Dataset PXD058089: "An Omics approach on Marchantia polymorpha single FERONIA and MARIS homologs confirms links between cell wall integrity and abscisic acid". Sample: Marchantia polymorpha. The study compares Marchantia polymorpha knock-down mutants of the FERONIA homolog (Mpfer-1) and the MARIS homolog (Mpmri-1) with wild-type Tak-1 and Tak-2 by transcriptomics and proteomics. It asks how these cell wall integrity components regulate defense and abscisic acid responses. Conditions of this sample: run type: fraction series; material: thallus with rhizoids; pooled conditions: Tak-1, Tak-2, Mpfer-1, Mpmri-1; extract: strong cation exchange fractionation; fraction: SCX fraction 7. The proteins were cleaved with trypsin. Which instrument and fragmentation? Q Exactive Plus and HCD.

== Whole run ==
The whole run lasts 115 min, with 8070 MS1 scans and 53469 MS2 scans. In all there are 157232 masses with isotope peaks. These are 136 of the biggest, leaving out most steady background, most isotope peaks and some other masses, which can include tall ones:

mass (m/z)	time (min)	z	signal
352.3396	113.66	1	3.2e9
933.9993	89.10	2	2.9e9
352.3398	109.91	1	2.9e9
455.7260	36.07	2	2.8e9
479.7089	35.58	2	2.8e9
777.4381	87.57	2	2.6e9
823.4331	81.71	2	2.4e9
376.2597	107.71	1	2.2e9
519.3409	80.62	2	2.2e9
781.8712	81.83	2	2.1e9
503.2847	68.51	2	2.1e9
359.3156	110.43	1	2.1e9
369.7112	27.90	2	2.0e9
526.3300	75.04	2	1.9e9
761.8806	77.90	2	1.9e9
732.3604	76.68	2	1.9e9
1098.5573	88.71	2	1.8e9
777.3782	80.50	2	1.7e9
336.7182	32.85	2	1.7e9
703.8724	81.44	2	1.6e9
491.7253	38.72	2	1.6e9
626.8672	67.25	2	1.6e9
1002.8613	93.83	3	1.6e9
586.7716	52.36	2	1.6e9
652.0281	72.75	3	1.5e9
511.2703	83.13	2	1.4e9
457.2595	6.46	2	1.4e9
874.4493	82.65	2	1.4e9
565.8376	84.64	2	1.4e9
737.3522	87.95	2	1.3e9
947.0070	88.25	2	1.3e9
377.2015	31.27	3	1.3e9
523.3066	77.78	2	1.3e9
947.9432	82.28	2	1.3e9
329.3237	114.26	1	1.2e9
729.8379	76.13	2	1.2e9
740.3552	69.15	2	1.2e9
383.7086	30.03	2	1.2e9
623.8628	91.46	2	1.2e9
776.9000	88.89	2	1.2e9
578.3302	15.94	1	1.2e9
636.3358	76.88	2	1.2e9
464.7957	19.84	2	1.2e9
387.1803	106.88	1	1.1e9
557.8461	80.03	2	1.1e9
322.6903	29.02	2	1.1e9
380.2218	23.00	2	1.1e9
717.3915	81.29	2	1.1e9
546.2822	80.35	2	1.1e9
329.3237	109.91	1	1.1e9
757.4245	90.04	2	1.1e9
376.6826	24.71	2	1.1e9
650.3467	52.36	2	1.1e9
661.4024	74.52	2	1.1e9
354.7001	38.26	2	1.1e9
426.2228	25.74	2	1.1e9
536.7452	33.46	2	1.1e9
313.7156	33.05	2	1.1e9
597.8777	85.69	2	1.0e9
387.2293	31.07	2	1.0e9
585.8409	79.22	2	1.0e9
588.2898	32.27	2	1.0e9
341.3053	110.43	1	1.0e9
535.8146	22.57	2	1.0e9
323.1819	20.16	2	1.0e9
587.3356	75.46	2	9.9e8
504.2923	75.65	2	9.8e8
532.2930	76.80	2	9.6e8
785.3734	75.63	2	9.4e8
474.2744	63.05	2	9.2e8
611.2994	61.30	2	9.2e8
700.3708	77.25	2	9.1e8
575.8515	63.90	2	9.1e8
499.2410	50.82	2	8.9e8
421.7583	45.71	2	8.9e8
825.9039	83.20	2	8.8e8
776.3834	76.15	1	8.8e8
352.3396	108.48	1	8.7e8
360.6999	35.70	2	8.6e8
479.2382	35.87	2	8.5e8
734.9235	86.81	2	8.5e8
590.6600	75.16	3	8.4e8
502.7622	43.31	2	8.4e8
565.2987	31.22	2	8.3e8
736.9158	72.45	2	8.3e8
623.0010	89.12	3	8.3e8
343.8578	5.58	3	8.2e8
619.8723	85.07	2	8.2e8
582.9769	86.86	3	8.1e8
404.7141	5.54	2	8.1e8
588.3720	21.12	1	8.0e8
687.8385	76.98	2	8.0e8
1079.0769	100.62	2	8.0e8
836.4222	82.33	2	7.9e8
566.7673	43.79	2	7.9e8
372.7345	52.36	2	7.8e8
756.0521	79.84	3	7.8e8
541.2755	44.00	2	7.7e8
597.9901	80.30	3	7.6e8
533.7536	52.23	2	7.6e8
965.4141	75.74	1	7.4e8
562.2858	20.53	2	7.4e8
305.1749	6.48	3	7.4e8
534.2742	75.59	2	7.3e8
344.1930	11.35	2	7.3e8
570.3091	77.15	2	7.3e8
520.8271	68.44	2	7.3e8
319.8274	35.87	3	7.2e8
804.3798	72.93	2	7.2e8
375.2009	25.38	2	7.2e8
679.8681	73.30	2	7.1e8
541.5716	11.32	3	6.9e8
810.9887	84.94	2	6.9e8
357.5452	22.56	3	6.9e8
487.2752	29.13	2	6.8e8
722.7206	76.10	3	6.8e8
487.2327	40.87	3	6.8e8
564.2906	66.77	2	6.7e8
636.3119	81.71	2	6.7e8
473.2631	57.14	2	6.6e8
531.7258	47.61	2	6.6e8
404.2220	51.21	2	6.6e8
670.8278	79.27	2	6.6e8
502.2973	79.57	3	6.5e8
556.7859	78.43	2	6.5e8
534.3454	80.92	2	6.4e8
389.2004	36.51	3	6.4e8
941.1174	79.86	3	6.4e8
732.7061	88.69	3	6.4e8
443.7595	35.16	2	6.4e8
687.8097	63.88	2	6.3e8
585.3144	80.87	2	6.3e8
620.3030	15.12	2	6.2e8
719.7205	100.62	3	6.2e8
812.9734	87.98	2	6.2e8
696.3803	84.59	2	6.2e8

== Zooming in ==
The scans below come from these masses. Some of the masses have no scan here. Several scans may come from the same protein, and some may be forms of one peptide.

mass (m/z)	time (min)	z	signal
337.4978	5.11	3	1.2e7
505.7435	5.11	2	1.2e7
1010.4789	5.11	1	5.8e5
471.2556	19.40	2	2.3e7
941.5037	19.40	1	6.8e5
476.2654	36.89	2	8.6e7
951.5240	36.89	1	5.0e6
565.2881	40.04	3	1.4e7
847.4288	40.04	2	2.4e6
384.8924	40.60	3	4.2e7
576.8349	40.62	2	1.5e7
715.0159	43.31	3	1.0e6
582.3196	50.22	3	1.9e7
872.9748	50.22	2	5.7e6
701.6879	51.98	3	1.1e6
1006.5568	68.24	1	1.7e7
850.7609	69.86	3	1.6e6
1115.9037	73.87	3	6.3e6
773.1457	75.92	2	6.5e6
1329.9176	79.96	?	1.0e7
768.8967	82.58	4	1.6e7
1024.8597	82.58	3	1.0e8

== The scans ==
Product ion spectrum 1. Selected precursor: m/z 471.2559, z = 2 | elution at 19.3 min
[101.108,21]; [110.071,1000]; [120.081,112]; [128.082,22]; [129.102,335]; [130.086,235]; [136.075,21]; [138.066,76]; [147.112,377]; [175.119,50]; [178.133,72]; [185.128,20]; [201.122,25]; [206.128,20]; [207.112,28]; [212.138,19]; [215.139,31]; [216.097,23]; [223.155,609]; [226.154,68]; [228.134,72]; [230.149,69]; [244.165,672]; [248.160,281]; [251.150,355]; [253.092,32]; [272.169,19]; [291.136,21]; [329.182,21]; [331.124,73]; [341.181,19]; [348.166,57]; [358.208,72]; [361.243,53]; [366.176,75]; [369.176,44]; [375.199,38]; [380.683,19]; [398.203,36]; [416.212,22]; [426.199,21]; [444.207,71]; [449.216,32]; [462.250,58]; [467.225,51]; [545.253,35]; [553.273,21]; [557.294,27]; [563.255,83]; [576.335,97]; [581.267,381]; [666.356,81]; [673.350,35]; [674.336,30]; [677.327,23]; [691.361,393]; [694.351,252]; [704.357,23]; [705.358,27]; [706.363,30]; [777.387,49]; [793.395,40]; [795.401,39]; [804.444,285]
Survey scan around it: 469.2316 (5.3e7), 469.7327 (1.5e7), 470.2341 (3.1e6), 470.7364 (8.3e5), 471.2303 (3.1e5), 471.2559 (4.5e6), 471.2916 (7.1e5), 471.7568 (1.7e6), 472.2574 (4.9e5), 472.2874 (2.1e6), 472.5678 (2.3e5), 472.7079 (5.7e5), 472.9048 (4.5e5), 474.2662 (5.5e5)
Proposed peptide: HIDTNLTK
ID confidence: high
Alternatives: none close
Source protein: a variant or close relative of Uncharacterized protein (AXG93_1409s1230, A0A176WKT2)
Annotated peaks: 101.108 imm K | 110.071 imm H | 129.102 y1-H2O | 130.086 y1-NH3 | 147.112 y1 | 215.139 internal LT | 216.097 internal TN | 223.155 a2 | 228.134 internal NL | 230.149 y2-H2O | 248.160 y2 | 251.150 b2 | 291.136 b5++ | 329.182 internal TNL | 331.124 internal DTN | 348.166 b3-H2O | 361.243 y3 | 366.176 b3 | 398.203 b7++ | 444.207 internal IDTN | 449.216 b4-H2O | 462.250 parent-H2O++ | 467.225 b4 | 553.273 a5 | 563.255 b5-H2O | 576.335 y5 | 581.267 b5 | 666.356 a6 | 673.350 y6-H2O | 674.336 y6-NH3 | 677.327 b6-NH3 | 691.361 y6 | 694.351 b6 | 777.387 b7-H2O | 795.401 b7 | 804.444 y7

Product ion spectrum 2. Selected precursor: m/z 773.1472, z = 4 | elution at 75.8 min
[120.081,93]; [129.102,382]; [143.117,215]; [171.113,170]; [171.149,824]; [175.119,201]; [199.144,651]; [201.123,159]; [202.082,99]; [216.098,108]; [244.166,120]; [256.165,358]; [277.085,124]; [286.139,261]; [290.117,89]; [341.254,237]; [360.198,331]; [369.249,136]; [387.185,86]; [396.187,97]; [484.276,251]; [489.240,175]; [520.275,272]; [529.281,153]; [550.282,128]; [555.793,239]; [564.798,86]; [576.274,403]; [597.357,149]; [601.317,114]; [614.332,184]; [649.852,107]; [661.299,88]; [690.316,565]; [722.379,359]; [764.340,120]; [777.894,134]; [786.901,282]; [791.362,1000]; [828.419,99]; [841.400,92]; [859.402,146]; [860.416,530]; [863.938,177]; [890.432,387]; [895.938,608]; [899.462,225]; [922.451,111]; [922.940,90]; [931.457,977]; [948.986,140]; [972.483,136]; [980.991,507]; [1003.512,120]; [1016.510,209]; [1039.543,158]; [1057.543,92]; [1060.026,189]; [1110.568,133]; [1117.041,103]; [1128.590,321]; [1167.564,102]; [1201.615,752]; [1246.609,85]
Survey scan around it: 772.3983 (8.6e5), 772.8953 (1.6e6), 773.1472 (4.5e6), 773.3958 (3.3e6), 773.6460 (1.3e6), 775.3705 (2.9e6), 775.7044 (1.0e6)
Proposed peptide: VVGIDLGTTNSAVAAM[Oxidation]EGGKPTIVTNSEGQR picked at isotope +1
ID confidence: high
Alternatives: none close
Source protein: Uncharacterized protein (AXG93_1409s1230, A0A176WKT2)
Annotated peaks: 143.117 internal GI-CO | 171.113 internal GI | 171.149 a2 | 175.119 y1 | 199.144 b2 | 201.123 internal VT | 202.082 internal NS | 216.098 internal TN | 256.165 b3 | 277.085 internal M[Oxidation]E | 286.139 internal GID | 290.117 internal AAM[Oxidation] | 341.254 a4 | 360.198 y3 | 369.249 b4 | 387.185 internal DLGT | 396.187 y7++ | 484.276 b5 | 489.240 y4 | 576.274 y5 | 597.357 b6 | 601.317 y11++ | 690.316 y6 | 722.379 y14++ | 777.894 y15-H2O++ | 786.901 y15++ | 791.362 y7 | 828.419 y16-CH4SO++ | 860.416 y16++ | 863.938 y17-CH4SO++ | 890.432 y8 | 895.938 y17++ | 899.462 y18-CH4SO++ | 922.451 y18-H2O++ | 922.940 y18-NH3++ | 931.457 y18++ | 948.986 y19-CH4SO++ | 972.483 y19-NH3++ | 980.991 y19++ | 1003.512 y9 | 1016.510 y20++ | 1039.543 b11-H2O | 1057.543 b11 | 1060.026 y21++ | 1110.568 b12-H2O | 1117.041 y22++ | 1128.590 b12 | 1167.564 y23++ | 1201.615 y11 | 1246.609 y25++

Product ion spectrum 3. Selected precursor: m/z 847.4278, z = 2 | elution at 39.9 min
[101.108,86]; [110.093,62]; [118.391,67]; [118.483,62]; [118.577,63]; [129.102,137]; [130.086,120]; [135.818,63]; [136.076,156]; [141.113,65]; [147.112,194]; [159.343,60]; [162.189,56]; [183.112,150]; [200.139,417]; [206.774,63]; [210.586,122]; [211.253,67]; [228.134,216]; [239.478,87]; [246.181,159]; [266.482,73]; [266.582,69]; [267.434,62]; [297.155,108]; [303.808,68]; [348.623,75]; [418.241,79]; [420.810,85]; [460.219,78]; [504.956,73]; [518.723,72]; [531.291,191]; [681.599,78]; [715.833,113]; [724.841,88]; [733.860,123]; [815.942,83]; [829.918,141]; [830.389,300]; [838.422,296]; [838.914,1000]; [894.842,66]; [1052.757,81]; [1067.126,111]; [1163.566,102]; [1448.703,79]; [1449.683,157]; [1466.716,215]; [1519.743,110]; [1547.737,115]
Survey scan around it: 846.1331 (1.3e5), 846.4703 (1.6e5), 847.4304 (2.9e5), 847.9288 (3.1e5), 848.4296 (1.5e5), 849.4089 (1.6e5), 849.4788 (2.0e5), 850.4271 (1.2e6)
Proposed peptide: QVSYTVVRDDNGNVK
ID confidence: fairly high
Alternatives: none close
Source protein: Uncharacterized protein (AXG93_1409s1230, A0A176WKT2)
Annotated peaks: 101.108 imm K | 129.102 y1-H2O | 130.086 y1-NH3 | 136.076 imm Y | 147.112 y1 | 200.139 a2 | 228.134 b2 | 246.181 y2 | 297.155 b3-H2O | 460.219 b4-H2O | 531.291 y5 | 715.833 b13-H2O++ | 724.841 b13++ | 733.860 y13++ | 838.422 parent-H2O++ | 838.914 parent-NH3++ | 1163.566 b10 | 1449.683 y13-NH3 | 1466.716 y13 | 1519.743 a14 | 1547.737 b14

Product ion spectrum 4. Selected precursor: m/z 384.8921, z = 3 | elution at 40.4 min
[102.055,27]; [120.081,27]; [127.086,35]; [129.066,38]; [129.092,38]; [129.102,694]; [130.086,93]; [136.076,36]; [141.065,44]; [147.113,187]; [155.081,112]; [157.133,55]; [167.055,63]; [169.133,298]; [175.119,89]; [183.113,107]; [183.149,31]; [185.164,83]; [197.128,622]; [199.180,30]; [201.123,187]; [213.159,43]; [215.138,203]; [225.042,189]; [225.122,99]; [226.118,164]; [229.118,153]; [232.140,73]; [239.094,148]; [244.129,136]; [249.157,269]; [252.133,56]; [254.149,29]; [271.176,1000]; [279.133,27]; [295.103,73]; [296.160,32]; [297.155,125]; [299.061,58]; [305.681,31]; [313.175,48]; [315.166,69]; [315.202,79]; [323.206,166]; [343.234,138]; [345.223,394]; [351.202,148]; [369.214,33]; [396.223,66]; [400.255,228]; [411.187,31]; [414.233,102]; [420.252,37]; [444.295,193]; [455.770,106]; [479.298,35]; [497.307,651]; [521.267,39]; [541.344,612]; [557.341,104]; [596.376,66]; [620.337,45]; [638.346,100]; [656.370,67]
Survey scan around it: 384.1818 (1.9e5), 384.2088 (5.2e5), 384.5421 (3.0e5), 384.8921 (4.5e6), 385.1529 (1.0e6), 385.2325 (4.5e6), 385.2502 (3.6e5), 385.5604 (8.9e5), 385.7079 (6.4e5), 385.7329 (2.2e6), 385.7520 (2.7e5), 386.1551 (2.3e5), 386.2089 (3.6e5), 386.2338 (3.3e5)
Proposed peptide: ELADKVPGPVK
ID confidence: high
Alternatives: none close
Source protein: a variant or close relative of Uncharacterized protein (AXG93_1409s1230, A0A176WKT2)
Annotated peaks: 102.055 a1 | 129.102 y1-H2O | 130.086 y1-NH3 | 147.113 y1 | 215.138 a2 | 225.122 b2-H2O | 249.157 y5++ | 252.133 internal PGP | 254.149 internal VPG | 296.160 b3-H2O | 315.166 internal ADK | 343.234 y3 | 351.202 internal VPGP | 400.255 y4 | 411.187 b4-H2O | 414.233 internal ADKV | 420.252 y8++ | 455.770 y9++ | 497.307 y5 | 596.376 y6 | 638.346 b6-H2O

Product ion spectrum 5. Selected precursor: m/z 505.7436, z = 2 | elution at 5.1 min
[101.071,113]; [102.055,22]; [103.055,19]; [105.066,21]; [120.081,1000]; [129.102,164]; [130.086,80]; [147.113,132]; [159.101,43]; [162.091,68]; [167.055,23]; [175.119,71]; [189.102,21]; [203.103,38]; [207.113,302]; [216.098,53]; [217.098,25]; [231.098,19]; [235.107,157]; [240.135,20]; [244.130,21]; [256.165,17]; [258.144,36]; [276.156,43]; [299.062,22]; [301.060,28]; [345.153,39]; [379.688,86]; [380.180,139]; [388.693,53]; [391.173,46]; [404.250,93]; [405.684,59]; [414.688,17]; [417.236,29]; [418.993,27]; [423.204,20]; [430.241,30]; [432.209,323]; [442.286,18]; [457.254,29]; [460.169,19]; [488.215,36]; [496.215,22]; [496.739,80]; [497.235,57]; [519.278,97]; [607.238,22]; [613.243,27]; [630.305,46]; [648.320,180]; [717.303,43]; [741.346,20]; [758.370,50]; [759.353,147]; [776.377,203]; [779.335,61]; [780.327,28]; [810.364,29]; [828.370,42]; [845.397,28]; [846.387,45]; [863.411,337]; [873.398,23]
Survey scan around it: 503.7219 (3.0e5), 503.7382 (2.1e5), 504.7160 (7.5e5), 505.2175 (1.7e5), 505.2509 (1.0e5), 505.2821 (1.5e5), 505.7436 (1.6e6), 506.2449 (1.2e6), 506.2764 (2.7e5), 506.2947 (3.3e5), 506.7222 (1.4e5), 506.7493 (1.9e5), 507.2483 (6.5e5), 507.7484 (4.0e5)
Proposed peptide: FSQEDKEK
ID confidence: high
Alternatives: none close
Source protein: a variant or close relative of Uncharacterized protein (AXG93_1409s1230, A0A176WKT2)
Annotated peaks: 101.071 imm Q | 102.055 imm E | 120.081 imm F | 129.102 y1-H2O | 130.086 y1-NH3 | 147.113 y1 | 207.113 a2 | 216.098 internal SQ | 217.098 b2-H2O | 235.107 b2 | 244.130 internal DK | 258.144 y2-H2O | 276.156 y2 | 345.153 b3-H2O | 379.688 y6-H2O++ | 380.180 y6-NH3++ | 388.693 y6++ | 404.250 y3 | 423.204 y7-H2O++ | 432.209 y7++ | 460.169 internal SQED | 496.739 parent-H2O++ | 497.235 parent-NH3++ | 519.278 y4 | 607.238 b5 | 630.305 y5-H2O | 648.320 y5 | 758.370 y6-H2O | 759.353 y6-NH3 | 776.377 y6 | 845.397 y7-H2O | 846.387 y7-NH3 | 863.411 y7

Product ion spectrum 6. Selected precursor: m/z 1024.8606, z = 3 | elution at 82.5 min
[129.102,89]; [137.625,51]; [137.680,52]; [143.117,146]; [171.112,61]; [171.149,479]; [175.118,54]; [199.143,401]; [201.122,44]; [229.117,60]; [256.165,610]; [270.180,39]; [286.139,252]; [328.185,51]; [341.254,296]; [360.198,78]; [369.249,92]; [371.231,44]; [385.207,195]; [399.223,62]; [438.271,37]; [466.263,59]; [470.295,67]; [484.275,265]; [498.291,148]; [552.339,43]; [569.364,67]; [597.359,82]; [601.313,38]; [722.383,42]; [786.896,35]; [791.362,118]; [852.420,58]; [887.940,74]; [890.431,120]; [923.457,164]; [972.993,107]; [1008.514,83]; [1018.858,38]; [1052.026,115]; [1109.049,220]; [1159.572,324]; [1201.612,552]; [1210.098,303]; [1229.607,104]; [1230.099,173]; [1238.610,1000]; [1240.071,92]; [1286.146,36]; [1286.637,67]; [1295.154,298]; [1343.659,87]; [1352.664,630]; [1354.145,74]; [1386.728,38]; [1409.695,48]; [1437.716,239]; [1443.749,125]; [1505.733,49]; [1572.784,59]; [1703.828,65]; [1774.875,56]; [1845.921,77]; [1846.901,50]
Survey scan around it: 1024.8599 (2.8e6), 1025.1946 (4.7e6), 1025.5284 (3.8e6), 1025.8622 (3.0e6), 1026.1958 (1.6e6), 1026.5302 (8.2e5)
Proposed peptide: VVGIDLGTTNSAVAAMEGGKPTIVTNSEGQR
ID confidence: high
Alternatives: none close
Source protein: Uncharacterized protein (AXG93_1409s1230, A0A176WKT2)
Annotated peaks: 143.117 internal GI-CO | 171.112 internal GI | 171.149 a2 | 175.118 y1 | 199.143 b2 | 201.122 internal VT | 229.117 internal ID | 256.165 b3 | 270.180 internal VGI | 286.139 internal GID | 341.254 a4 | 360.198 y3 | 369.249 b4 | 385.207 internal VGID | 399.223 internal GIDL | 466.263 b5-H2O | 484.275 b5 | 569.364 a6 | 597.359 b6 | 601.313 y11++ | 722.383 y14++ | 786.896 y15++ | 791.362 y7 | 852.420 y16++ | 887.940 y17++ | 890.431 y8 | 923.457 y18++ | 972.993 y19++ | 1008.514 y20++ | 1018.858 parent-H2O+++ | 1052.026 y21++ | 1109.049 y22++ | 1159.572 y23++ | 1201.612 y11 | 1210.098 y24++ | 1229.607 y25-H2O++ | 1230.099 y25-NH3++ | 1238.610 y25++ | 1286.146 y26-H2O++ | 1286.637 y26-NH3++ | 1295.154 y26++ | 1343.659 y27-H2O++ | 1352.664 y27++ | 1386.728 y13 | 1437.716 y29++ | 1443.749 y14 | 1572.784 y15 | 1703.828 y16 | 1774.875 y17 | 1845.921 y18

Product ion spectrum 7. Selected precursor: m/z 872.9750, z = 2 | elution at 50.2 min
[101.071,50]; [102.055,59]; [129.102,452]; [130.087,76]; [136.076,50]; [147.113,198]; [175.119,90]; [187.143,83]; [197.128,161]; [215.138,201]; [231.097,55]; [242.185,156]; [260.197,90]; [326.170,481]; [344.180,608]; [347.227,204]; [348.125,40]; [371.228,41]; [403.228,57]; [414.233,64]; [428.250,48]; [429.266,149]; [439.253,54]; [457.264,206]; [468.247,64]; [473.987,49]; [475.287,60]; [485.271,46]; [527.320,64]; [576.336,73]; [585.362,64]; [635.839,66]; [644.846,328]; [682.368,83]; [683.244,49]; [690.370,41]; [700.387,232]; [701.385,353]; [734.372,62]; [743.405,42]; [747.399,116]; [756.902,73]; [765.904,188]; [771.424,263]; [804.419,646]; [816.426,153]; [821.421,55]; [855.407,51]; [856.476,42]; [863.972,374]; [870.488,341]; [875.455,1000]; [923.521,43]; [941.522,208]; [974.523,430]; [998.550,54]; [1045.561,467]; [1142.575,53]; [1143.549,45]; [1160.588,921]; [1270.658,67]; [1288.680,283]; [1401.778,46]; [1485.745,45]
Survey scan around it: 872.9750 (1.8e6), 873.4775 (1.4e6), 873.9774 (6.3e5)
Proposed peptide: LTELKDAVAGGNTQSIK
ID confidence: high
Alternatives: none close
Source protein: a variant or close relative of Uncharacterized protein (AXG93_1409s1230, A0A176WKT2)
Annotated peaks: 101.071 imm Q | 102.055 imm E | 129.102 y1-H2O | 130.087 y1-NH3 | 147.113 y1 | 187.143 a2 | 197.128 b2-H2O | 215.138 b2 | 231.097 internal TE | 242.185 y2-H2O | 260.197 y2 | 326.170 b3-H2O | 344.180 b3 | 347.227 y3 | 371.228 internal ELK | 414.233 internal KDAV | 428.250 internal LKDA | 439.253 b4-H2O | 457.264 b4 | 475.287 y4 | 576.336 y5 | 585.362 b5 | 635.839 b13++ | 644.846 y13++ | 682.368 b6-H2O | 690.370 y6 | 700.387 b6 | 701.385 y14++ | 734.372 b15-H2O++ | 747.399 y7 | 756.902 y15-H2O++ | 765.904 y15++ | 771.424 b7 | 804.419 y8 | 816.426 y16++ | 863.972 parent-H2O++ | 870.488 b8 | 875.455 y9 | 923.521 b9-H2O | 941.522 b9 | 974.523 y10 | 998.550 b10 | 1045.561 y11 | 1142.575 y12-H2O | 1143.549 y12-NH3 | 1160.588 y12 | 1270.658 b13 | 1288.680 y13 | 1401.778 y14 | 1485.745 b15

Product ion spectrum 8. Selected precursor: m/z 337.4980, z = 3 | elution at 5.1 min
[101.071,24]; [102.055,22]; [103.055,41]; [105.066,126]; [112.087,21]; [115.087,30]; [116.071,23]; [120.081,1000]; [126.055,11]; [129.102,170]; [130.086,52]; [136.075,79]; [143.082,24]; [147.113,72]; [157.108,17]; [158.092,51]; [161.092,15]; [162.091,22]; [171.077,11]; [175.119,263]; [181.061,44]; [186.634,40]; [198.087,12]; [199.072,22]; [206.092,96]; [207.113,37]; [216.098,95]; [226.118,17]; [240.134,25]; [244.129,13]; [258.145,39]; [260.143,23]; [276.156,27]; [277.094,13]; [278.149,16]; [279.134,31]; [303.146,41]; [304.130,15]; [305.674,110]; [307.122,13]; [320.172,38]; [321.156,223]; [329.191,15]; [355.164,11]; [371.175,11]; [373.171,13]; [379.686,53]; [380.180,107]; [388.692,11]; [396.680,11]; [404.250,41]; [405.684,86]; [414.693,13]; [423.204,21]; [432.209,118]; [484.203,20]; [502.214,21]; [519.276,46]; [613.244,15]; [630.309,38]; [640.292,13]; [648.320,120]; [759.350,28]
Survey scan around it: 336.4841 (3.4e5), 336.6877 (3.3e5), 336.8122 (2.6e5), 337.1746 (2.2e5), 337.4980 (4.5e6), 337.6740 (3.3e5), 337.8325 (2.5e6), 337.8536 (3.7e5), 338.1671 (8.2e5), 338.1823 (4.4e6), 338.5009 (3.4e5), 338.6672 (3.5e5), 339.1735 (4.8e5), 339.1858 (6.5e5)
The same neutral mass as scan 5, in a different charge state and at about the same time. Recurring here: that scan's y1, y2, y3, y4, y5, y6++ and y7++.
Proposed peptide: FSQEDKEK
ID confidence: high
Alternatives: none close
Source protein: a variant or close relative of Uncharacterized protein (AXG93_1409s1230, A0A176WKT2)
Annotated peaks: 101.071 imm Q | 102.055 imm E | 120.081 imm F | 129.102 y1-H2O | 130.086 y1-NH3 | 147.113 y1 | 198.087 internal SQ-H2O | 207.113 a2 | 216.098 internal SQ | 244.129 internal DK | 258.145 y2-H2O | 260.143 y4++ | 276.156 y2 | 355.164 internal EDK-H2O | 373.171 internal EDK | 379.686 y6-H2O++ | 380.180 y6-NH3++ | 388.692 y6++ | 404.250 y3 | 423.204 y7-H2O++ | 432.209 y7++ | 502.214 internal EDKE | 519.276 y4 | 630.309 y5-H2O | 648.320 y5 | 759.350 y6-NH3

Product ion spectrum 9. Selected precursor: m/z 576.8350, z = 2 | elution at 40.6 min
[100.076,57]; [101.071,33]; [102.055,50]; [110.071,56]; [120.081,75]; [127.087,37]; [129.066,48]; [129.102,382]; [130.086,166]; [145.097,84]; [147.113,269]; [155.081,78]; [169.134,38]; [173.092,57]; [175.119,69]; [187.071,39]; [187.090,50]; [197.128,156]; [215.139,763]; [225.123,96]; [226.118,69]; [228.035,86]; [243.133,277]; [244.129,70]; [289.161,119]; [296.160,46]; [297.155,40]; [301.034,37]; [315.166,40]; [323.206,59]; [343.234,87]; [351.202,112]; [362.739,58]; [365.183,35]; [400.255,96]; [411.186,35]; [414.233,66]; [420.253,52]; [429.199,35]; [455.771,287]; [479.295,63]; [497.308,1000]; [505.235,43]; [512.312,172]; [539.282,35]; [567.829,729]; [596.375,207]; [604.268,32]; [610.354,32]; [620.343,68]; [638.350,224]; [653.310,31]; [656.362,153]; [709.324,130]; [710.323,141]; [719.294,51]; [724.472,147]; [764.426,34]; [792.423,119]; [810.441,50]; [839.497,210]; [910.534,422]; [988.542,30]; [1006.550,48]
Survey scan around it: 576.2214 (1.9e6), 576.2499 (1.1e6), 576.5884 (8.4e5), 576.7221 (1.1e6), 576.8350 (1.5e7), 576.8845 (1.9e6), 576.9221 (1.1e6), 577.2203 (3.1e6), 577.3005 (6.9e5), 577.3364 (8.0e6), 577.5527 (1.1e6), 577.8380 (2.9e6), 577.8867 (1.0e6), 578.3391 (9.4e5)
The same neutral mass as scan 4, at another charge and at about the same time. Shared peaks include scan 4's y1, y3, y4, y5, y6, y8++ and y9++.
Proposed peptide: ELADKVPGPVK
ID confidence: high
Alternatives: none close
Source protein: a variant or close relative of Uncharacterized protein (AXG93_1409s1230, A0A176WKT2)
Annotated peaks: 102.055 a1 | 127.087 internal PG-CO | 129.102 y1-H2O | 130.086 y1-NH3 | 147.113 y1 | 155.081 internal PG | 169.134 internal VP-CO | 187.071 internal AD | 197.128 internal VP | 215.139 a2 | 225.123 b2-H2O | 243.133 b2 | 244.129 internal DK | 296.160 b3-H2O | 315.166 internal ADK | 343.234 y3 | 351.202 internal VPGP | 362.739 y7++ | 400.255 y4 | 411.186 b4-H2O | 414.233 internal ADKV | 420.253 y8++ | 429.199 b4 | 455.771 y9++ | 497.308 y5 | 512.312 y10++ | 539.282 b5-H2O | 567.829 parent-H2O++ | 596.375 y6 | 638.350 b6-H2O | 656.362 b6 | 724.472 y7 | 792.423 b8-H2O | 810.441 b8 | 839.497 y8 | 910.534 y9 | 988.542 b10-H2O | 1006.550 b10

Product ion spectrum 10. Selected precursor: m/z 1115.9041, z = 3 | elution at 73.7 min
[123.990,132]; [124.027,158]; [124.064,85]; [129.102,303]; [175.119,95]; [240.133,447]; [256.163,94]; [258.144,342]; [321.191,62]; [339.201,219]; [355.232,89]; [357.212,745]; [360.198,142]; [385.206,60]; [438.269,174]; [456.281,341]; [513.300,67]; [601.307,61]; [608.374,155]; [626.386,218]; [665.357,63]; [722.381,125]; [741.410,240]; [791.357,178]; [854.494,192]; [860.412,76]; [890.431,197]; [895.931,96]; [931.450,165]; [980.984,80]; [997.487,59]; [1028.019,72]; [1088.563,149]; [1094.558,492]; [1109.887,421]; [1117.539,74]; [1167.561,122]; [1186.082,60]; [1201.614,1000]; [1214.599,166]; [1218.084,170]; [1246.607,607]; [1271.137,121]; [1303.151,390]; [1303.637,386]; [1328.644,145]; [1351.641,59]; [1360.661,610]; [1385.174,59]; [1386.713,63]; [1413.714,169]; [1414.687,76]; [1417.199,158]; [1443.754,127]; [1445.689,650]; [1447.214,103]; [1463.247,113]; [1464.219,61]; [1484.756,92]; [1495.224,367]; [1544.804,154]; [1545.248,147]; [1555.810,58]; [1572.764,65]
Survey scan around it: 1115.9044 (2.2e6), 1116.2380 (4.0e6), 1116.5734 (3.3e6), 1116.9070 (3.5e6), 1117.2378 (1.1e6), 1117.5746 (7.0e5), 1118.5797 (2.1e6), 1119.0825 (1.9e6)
Against scan 6, the neutral mass is about 273.13 Da heavier. Shared peaks include that scan's y3, y7, y8, y11, y11++, y13, y14 and y14++.
Proposed peptide: EKVVGIDLGTTNSAVAAM[Oxidation]EGGKPTIVTNSEGQR
ID confidence: high
Alternatives: none close
Source protein: Uncharacterized protein (AXG93_1409s1230, A0A176WKT2)
Annotated peaks: 175.119 y1 | 240.133 b2-H2O | 256.163 internal VVG | 258.144 b2 | 339.201 b3-H2O | 357.212 b3 | 360.198 y3 | 385.206 internal VGID | 438.269 b4-H2O | 456.281 b4 | 513.300 b5 | 601.307 y11++ | 608.374 b6-H2O | 626.386 b6 | 665.357 y12++ | 722.381 y14++ | 741.410 b7 | 791.357 y7 | 854.494 b8 | 860.412 y16++ | 890.431 y8 | 895.931 y17++ | 931.450 y18++ | 980.984 y19++ | 1109.887 parent-H2O+++ | 1167.561 y23++ | 1201.614 y11 | 1214.599 y25-CH4SO++ | 1218.084 y24++ | 1246.607 y25++ | 1271.137 y26-CH4SO++ | 1303.151 y26++ | 1351.641 y27-H2O++ | 1360.661 y27++ | 1386.713 y13 | 1413.714 y29-CH4SO++ | 1417.199 y28++ | 1443.754 y14 | 1445.689 y29++ | 1463.247 y30-CH4SO++ | 1484.756 b30-H2O++ | 1495.224 y30++ | 1544.804 y31++ | 1555.810 b16

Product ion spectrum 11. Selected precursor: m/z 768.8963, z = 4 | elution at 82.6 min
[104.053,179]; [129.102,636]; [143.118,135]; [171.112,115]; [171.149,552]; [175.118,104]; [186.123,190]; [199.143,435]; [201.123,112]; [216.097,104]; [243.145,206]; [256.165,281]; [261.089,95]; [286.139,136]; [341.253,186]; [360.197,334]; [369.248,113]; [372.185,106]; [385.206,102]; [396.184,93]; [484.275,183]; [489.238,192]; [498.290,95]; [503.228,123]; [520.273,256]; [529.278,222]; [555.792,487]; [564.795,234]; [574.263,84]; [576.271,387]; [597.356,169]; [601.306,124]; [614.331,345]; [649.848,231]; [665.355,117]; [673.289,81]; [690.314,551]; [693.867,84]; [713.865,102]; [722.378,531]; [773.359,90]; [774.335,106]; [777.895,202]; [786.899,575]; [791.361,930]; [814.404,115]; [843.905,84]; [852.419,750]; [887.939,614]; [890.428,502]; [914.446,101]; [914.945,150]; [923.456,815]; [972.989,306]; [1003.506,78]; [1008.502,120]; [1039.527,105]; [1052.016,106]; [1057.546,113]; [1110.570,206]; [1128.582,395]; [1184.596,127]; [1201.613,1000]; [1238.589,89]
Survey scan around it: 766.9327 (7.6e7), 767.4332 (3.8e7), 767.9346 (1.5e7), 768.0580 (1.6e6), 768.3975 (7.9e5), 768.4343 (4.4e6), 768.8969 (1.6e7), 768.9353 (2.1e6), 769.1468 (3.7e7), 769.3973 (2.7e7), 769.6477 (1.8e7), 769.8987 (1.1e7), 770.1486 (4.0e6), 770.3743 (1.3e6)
Same neutral mass as scan 6, at another charge and at about the same time. The peaks in common include scan 6's y14++, y15++, y16++, y17++, y18++, y19++, y20++ and y21++.
Proposed peptide: VVGIDLGTTNSAVAAMEGGKPTIVTNSEGQR
ID confidence: high
Alternatives: none close
Source protein: Uncharacterized protein (AXG93_1409s1230, A0A176WKT2)
Annotated peaks: 104.053 imm M | 143.118 internal GI-CO | 171.112 internal GI | 171.149 a2 | 175.118 y1 | 186.123 internal GK | 199.143 b2 | 201.123 internal VT | 216.097 internal TN | 243.145 internal GGK | 256.165 b3 | 261.089 internal ME | 286.139 internal GID | 341.253 a4 | 360.197 y3 | 369.248 b4 | 372.185 internal NSAV | 385.206 internal VGID | 396.184 y7++ | 484.275 b5 | 489.238 y4 | 576.271 y5 | 597.356 b6 | 601.306 y11++ | 665.355 y12++ | 673.289 y6-NH3 | 690.314 y6 | 693.867 y13++ | 713.865 y14-NH3++ | 722.378 y14++ | 774.335 y7-NH3 | 777.895 y15-H2O++ | 786.899 y15++ | 791.361 y7 | 843.905 y16-NH3++ | 852.419 y16++ | 887.939 y17++ | 890.428 y8 | 914.446 y18-H2O++ | 914.945 y18-NH3++ | 923.456 y18++ | 972.989 y19++ | 1003.506 y9 | 1008.502 y20++ | 1052.016 y21++ | 1057.546 b11 | 1110.570 b12-H2O | 1128.582 b12 | 1184.596 y11-NH3 | 1201.613 y11

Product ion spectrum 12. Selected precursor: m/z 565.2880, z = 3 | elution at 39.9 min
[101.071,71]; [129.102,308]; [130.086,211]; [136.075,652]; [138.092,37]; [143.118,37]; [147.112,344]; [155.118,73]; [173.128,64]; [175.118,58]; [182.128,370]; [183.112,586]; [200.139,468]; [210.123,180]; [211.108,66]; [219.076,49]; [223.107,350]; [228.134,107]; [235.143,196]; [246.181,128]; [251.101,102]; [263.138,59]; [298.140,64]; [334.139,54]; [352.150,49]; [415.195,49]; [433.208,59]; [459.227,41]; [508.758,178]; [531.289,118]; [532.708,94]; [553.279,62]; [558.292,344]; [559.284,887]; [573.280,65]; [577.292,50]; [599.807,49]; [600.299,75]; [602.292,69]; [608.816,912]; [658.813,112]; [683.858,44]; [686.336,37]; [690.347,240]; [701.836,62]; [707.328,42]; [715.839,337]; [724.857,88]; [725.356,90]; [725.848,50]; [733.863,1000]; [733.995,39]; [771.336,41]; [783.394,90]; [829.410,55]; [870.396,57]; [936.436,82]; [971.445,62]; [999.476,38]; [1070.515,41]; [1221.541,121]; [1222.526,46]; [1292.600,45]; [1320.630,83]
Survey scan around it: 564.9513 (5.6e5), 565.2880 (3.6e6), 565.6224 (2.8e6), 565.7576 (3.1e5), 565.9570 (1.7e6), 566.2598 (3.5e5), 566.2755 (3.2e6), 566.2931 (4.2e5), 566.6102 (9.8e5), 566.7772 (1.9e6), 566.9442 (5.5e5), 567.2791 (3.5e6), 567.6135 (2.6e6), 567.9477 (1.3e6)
Same neutral mass as scan 3, in a different charge state and at about the same time. Shared peaks include scan 3's b2, y1, y2, y5 and y13++.
Proposed peptide: QVSYTVVRDDNGNVK
ID confidence: high
Alternatives: none close
Source protein: Uncharacterized protein (AXG93_1409s1230, A0A176WKT2)
Annotated peaks: 101.071 a1 | 129.102 y1-H2O | 130.086 y1-NH3 | 136.075 imm Y | 147.112 y1 | 200.139 a2 | 210.123 b2-H2O | 211.108 b2-NH3 | 223.107 internal SY-CO | 228.134 b2 | 246.181 y2 | 251.101 internal SY | 298.140 b3-NH3 | 334.139 internal SYT-H2O | 352.150 internal SYT | 459.227 y8++ | 508.758 y9++ | 531.289 y5 | 558.292 y10++ | 559.284 parent-H2O+++ | 573.280 b10-H2O++ | 599.807 y11-H2O++ | 600.299 y11-NH3++ | 608.816 y11++ | 658.813 b12-H2O++ | 690.347 y12++ | 715.839 b13-H2O++ | 724.857 y13-H2O++ | 725.356 y13-NH3++ | 733.863 y13++ | 783.394 y14++ | 999.476 y9-NH3

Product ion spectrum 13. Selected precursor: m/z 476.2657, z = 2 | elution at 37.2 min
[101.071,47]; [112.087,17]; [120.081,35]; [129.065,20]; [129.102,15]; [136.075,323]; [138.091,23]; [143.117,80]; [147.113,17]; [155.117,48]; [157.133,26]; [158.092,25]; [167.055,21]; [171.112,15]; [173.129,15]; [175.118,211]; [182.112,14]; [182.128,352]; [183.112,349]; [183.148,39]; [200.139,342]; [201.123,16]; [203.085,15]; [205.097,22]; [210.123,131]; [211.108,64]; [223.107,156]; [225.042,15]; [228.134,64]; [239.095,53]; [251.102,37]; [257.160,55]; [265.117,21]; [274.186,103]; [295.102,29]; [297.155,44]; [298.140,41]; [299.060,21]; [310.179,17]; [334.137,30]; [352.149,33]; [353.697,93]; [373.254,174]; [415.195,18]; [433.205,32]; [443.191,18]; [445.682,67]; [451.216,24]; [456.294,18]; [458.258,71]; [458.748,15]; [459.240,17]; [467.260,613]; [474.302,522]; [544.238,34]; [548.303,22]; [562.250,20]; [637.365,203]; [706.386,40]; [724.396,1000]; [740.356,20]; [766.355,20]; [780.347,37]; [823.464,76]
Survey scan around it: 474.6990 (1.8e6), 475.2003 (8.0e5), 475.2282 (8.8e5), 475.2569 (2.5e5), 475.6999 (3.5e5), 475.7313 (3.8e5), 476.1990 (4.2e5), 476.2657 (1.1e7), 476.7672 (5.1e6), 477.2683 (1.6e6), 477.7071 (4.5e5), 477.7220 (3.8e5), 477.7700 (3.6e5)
Proposed peptide: QVSYTVVR
ID confidence: high
Alternatives: none close
Source protein: Uncharacterized protein (AXG93_1409s1230, A0A176WKT2)
Annotated peaks: 101.071 a1 | 112.087 imm R-NH3 | 136.075 imm Y | 158.092 y1-NH3 | 173.129 internal TV-CO | 175.118 y1 | 183.112 internal TV-H2O | 200.139 a2 | 201.123 internal TV | 210.123 b2-H2O | 211.108 b2-NH3 | 223.107 internal SY-CO | 228.134 b2 | 251.102 internal SY | 257.160 y2-NH3 | 265.117 internal YT | 274.186 y2 | 297.155 b3-H2O | 298.140 b3-NH3 | 310.179 y5-H2O++ | 334.137 internal SYT-H2O | 352.149 internal SYT | 353.697 y6-H2O++ | 373.254 y3 | 451.216 internal VSYT | 456.294 y4-H2O | 467.260 parent-H2O++ | 474.302 y4 | 562.250 b5-NH3 | 637.365 y5 | 706.386 y6-H2O | 724.396 y6 | 823.464 y7

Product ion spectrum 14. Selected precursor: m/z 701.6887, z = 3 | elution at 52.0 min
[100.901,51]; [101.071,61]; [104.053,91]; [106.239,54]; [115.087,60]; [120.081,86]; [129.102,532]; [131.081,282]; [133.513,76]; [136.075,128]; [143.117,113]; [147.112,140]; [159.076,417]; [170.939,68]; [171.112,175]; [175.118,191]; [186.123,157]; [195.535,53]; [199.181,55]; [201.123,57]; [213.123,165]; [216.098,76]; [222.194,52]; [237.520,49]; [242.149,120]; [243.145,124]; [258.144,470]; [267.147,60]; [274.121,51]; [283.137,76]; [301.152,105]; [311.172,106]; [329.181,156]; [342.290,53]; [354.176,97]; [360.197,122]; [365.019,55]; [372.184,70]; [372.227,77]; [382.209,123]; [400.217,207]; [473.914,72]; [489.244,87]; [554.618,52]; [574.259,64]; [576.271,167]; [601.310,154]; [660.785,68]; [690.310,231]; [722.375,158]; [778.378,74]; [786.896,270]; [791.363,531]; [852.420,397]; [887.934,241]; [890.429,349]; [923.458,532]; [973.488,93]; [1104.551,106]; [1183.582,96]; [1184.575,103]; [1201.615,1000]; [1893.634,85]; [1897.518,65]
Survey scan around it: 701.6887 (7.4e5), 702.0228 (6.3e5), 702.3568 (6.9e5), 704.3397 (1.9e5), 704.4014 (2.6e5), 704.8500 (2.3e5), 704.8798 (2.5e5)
Compared with scan 11, this peptide measures about 969.51 Da lighter. Recurring here: that scan's y8, y11, y11++, y14++, y15++, y16++, y17++ and y18++. Shifted by that mass: that scan's b12 to 159.076 (b2 here).
Proposed peptide: SAVAAMEGGKPTIVTNSEGQR
ID confidence: high
Alternatives: none close
Source protein: Uncharacterized protein (AXG93_1409s1230, A0A176WKT2)
Annotated peaks: 101.071 imm Q | 104.053 imm M | 131.081 a2 | 143.117 internal AV-CO | 159.076 b2 | 171.112 internal AV | 175.118 y1 | 186.123 internal GK | 201.123 internal VT | 216.098 internal TN | 242.149 internal AVA | 243.145 internal GGK | 258.144 b3 | 274.121 internal AAM | 311.172 b4-H2O | 329.181 b4 | 360.197 y3 | 372.184 internal EGGK | 382.209 b5-H2O | 400.217 b5 | 489.244 y4 | 576.271 y5 | 601.310 y11++ | 690.310 y6 | 722.375 y14++ | 778.378 y15-NH3++ | 786.896 y15++ | 791.363 y7 | 852.420 y16++ | 887.934 y17++ | 890.429 y8 | 923.458 y18++ | 1104.551 y10 | 1184.575 y11-NH3 | 1201.615 y11

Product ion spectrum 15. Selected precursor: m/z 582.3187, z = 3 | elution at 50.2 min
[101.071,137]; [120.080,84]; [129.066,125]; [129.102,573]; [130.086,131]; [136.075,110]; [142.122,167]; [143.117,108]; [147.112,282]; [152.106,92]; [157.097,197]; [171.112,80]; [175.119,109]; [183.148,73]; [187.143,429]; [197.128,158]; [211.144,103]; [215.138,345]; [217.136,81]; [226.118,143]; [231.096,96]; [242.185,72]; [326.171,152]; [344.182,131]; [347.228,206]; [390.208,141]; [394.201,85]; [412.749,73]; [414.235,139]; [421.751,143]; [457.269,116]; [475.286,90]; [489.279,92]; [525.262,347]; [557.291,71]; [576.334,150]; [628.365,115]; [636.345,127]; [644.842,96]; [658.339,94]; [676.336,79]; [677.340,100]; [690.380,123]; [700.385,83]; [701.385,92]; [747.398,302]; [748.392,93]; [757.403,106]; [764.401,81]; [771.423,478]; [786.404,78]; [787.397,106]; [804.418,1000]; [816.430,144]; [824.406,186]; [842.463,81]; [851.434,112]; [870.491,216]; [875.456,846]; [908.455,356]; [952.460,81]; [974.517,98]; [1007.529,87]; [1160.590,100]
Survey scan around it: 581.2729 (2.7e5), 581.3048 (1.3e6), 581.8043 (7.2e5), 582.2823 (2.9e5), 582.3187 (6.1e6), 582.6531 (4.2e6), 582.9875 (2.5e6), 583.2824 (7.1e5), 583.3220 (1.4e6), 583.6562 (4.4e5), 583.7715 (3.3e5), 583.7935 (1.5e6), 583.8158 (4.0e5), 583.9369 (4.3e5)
The same neutral mass as scan 7, in a different charge state and at about the same time. The peaks in common include scan 7's y7, y8, y9, y10, y12, y13++, y14++ and y16++.
Proposed peptide: LTELKDAVAGGNTQSIK
ID confidence: high
Alternatives: none close
Source protein: a variant or close relative of Uncharacterized protein (AXG93_1409s1230, A0A176WKT2)
Annotated peaks: 101.071 imm Q | 129.066 internal AG | 129.102 y1-H2O | 130.086 y1-NH3 | 143.117 internal AV-CO | 147.112 y1 | 171.112 internal AV | 187.143 a2 | 197.128 b2-H2O | 215.138 b2 | 231.096 internal TE | 242.185 y2-H2O | 326.171 b3-H2O | 344.182 b3 | 347.228 y3 | 394.201 y8-NH3++ | 414.235 internal KDAV | 457.269 b4 | 475.286 y4 | 576.334 y5 | 644.842 y13++ | 690.380 y6 | 700.385 b6 | 701.385 y14++ | 747.398 y7 | 771.423 b7 | 786.404 y8-H2O | 787.397 y8-NH3 | 804.418 y8 | 816.430 y16++ | 870.491 b8 | 875.456 y9 | 974.517 y10 | 1160.590 y12

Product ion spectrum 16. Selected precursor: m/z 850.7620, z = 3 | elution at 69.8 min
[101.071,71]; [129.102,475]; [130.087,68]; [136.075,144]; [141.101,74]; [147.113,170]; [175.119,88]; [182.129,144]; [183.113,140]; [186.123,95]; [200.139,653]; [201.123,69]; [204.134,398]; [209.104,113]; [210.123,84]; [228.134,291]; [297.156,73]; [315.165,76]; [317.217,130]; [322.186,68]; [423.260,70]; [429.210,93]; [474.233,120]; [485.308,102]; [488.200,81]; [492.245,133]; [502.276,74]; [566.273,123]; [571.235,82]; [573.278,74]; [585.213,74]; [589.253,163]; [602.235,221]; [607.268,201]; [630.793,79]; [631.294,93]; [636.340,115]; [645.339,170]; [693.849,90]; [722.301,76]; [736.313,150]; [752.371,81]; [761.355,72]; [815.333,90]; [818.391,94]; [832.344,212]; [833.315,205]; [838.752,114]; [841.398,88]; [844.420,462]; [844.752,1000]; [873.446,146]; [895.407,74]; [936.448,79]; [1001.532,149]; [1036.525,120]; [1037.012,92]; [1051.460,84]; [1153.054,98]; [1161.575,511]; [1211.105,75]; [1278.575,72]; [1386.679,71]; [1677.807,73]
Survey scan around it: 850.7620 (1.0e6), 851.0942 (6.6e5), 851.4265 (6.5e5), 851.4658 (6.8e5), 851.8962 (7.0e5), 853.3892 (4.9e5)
Proposed peptide: QVSYTVVRDDN[Deamidated]GNVKLDC[Carbamidomethyl]PAIGK picked at isotope +1
ID confidence: fairly high
Alternatives: none close
Source protein: Uncharacterized protein (AXG93_1409s1230, A0A176WKT2)
Annotated peaks: 101.071 a1 | 129.102 y1-H2O | 130.087 y1-NH3 | 136.075 imm Y | 147.113 y1 | 183.113 internal TV-H2O | 186.123 y2-H2O | 200.139 a2 | 201.123 internal TV | 204.134 y2 | 210.123 b2-H2O | 228.134 b2 | 297.156 b3-H2O | 315.165 b3 | 317.217 y3 | 485.308 y5 | 573.278 b10-H2O++ | 630.793 b11-H2O++ | 631.294 b11-NH3++ | 636.340 y12++ | 645.339 y6 | 693.849 y13++ | 844.420 parent-H2O+++ | 844.752 parent-NH3+++ | 873.446 y8 | 1001.532 y9 | 1036.525 y19++ | 1153.054 y21-NH3++ | 1161.575 y21++ | 1211.105 y22++

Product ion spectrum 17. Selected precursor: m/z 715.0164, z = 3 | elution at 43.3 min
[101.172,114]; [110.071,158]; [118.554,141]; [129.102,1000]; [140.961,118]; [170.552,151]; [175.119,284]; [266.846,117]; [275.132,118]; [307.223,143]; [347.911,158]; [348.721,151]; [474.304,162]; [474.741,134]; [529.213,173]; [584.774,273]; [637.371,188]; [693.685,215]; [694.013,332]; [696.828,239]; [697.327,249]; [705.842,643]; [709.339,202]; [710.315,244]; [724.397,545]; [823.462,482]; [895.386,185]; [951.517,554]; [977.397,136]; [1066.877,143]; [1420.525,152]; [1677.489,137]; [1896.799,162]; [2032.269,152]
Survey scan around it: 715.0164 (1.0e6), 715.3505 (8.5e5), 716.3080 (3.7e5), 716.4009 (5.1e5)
Against scan 13, the neutral mass is about 1191.51 Da heavier. Recurring here: scan 13's y1, y4, y5, y6 and y7.
Proposed peptide: KM[Oxidation]NEVDDESKQVSYTVVR
ID confidence: fairly high
Alternatives: none close
Source protein: Uncharacterized protein (AXG93_1409s1230, A0A176WKT2)
Annotated peaks: 175.119 y1 | 474.304 y4 | 637.371 y5 | 693.685 parent-CH4SO+++ | 694.013 parent-CH4SO+++ M+1 | 709.339 parent-NH3+++ | 710.315 b12++ | 724.397 y6 | 823.462 y7 | 951.517 y8 | 977.397 b8

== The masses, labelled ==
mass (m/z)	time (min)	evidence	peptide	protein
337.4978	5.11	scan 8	FSQEDKEK	a variant or close relative of Uncharacterized protein (A0A176WKT2)
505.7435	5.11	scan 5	FSQEDKEK	a variant or close relative of Uncharacterized protein (A0A176WKT2)
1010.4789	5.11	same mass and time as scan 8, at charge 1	FSQEDKEK	a variant or close relative of Uncharacterized protein (A0A176WKT2)
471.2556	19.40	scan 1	HIDTNLTK	a variant or close relative of Uncharacterized protein (A0A176WKT2)
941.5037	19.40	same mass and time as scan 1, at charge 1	HIDTNLTK	a variant or close relative of Uncharacterized protein (A0A176WKT2)
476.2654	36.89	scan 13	QVSYTVVR	Uncharacterized protein (A0A176WKT2)
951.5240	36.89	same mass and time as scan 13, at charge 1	QVSYTVVR	Uncharacterized protein (A0A176WKT2)
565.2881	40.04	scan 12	QVSYTVVRDDNGNVK	Uncharacterized protein (A0A176WKT2)
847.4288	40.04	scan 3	QVSYTVVRDDNGNVK	Uncharacterized protein (A0A176WKT2)
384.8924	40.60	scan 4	ELADKVPGPVK	a variant or close relative of Uncharacterized protein (A0A176WKT2)
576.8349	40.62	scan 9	ELADKVPGPVK	a variant or close relative of Uncharacterized protein (A0A176WKT2)
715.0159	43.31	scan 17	KM[Oxidation]NEVDDESKQVSYTVVR	Uncharacterized protein (A0A176WKT2)
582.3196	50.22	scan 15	LTELKDAVAGGNTQSIK	a variant or close relative of Uncharacterized protein (A0A176WKT2)
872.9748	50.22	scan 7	LTELKDAVAGGNTQSIK	a variant or close relative of Uncharacterized protein (A0A176WKT2)
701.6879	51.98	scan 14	SAVAAMEGGKPTIVTNSEGQR	Uncharacterized protein (A0A176WKT2)
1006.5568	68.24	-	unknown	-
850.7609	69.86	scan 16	QVSYTVVRDDN[Deamidated]GNVKLDC[Carbamidomethyl]PAIGK picked at isotope +1	Uncharacterized protein (A0A176WKT2)
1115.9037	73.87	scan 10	EKVVGIDLGTTNSAVAAM[Oxidation]EGGKPTIVTNSEGQR	Uncharacterized protein (A0A176WKT2)
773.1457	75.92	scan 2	VVGIDLGTTNSAVAAM[Oxidation]EGGKPTIVTNSEGQR picked at isotope +1	Uncharacterized protein (A0A176WKT2)
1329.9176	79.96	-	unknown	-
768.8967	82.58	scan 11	VVGIDLGTTNSAVAAMEGGKPTIVTNSEGQR	Uncharacterized protein (A0A176WKT2)
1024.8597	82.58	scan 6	VVGIDLGTTNSAVAAMEGGKPTIVTNSEGQR	Uncharacterized protein (A0A176WKT2)

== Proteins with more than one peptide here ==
- Scans 1, 2, 3, 4, 5, 6, 7, 8, 9, 10, 11, 12, 13, 14, 15, 16 and 17: 11 peptides of Uncharacterized protein (AXG93_1409s1230, A0A176WKT2) or of its close relatives.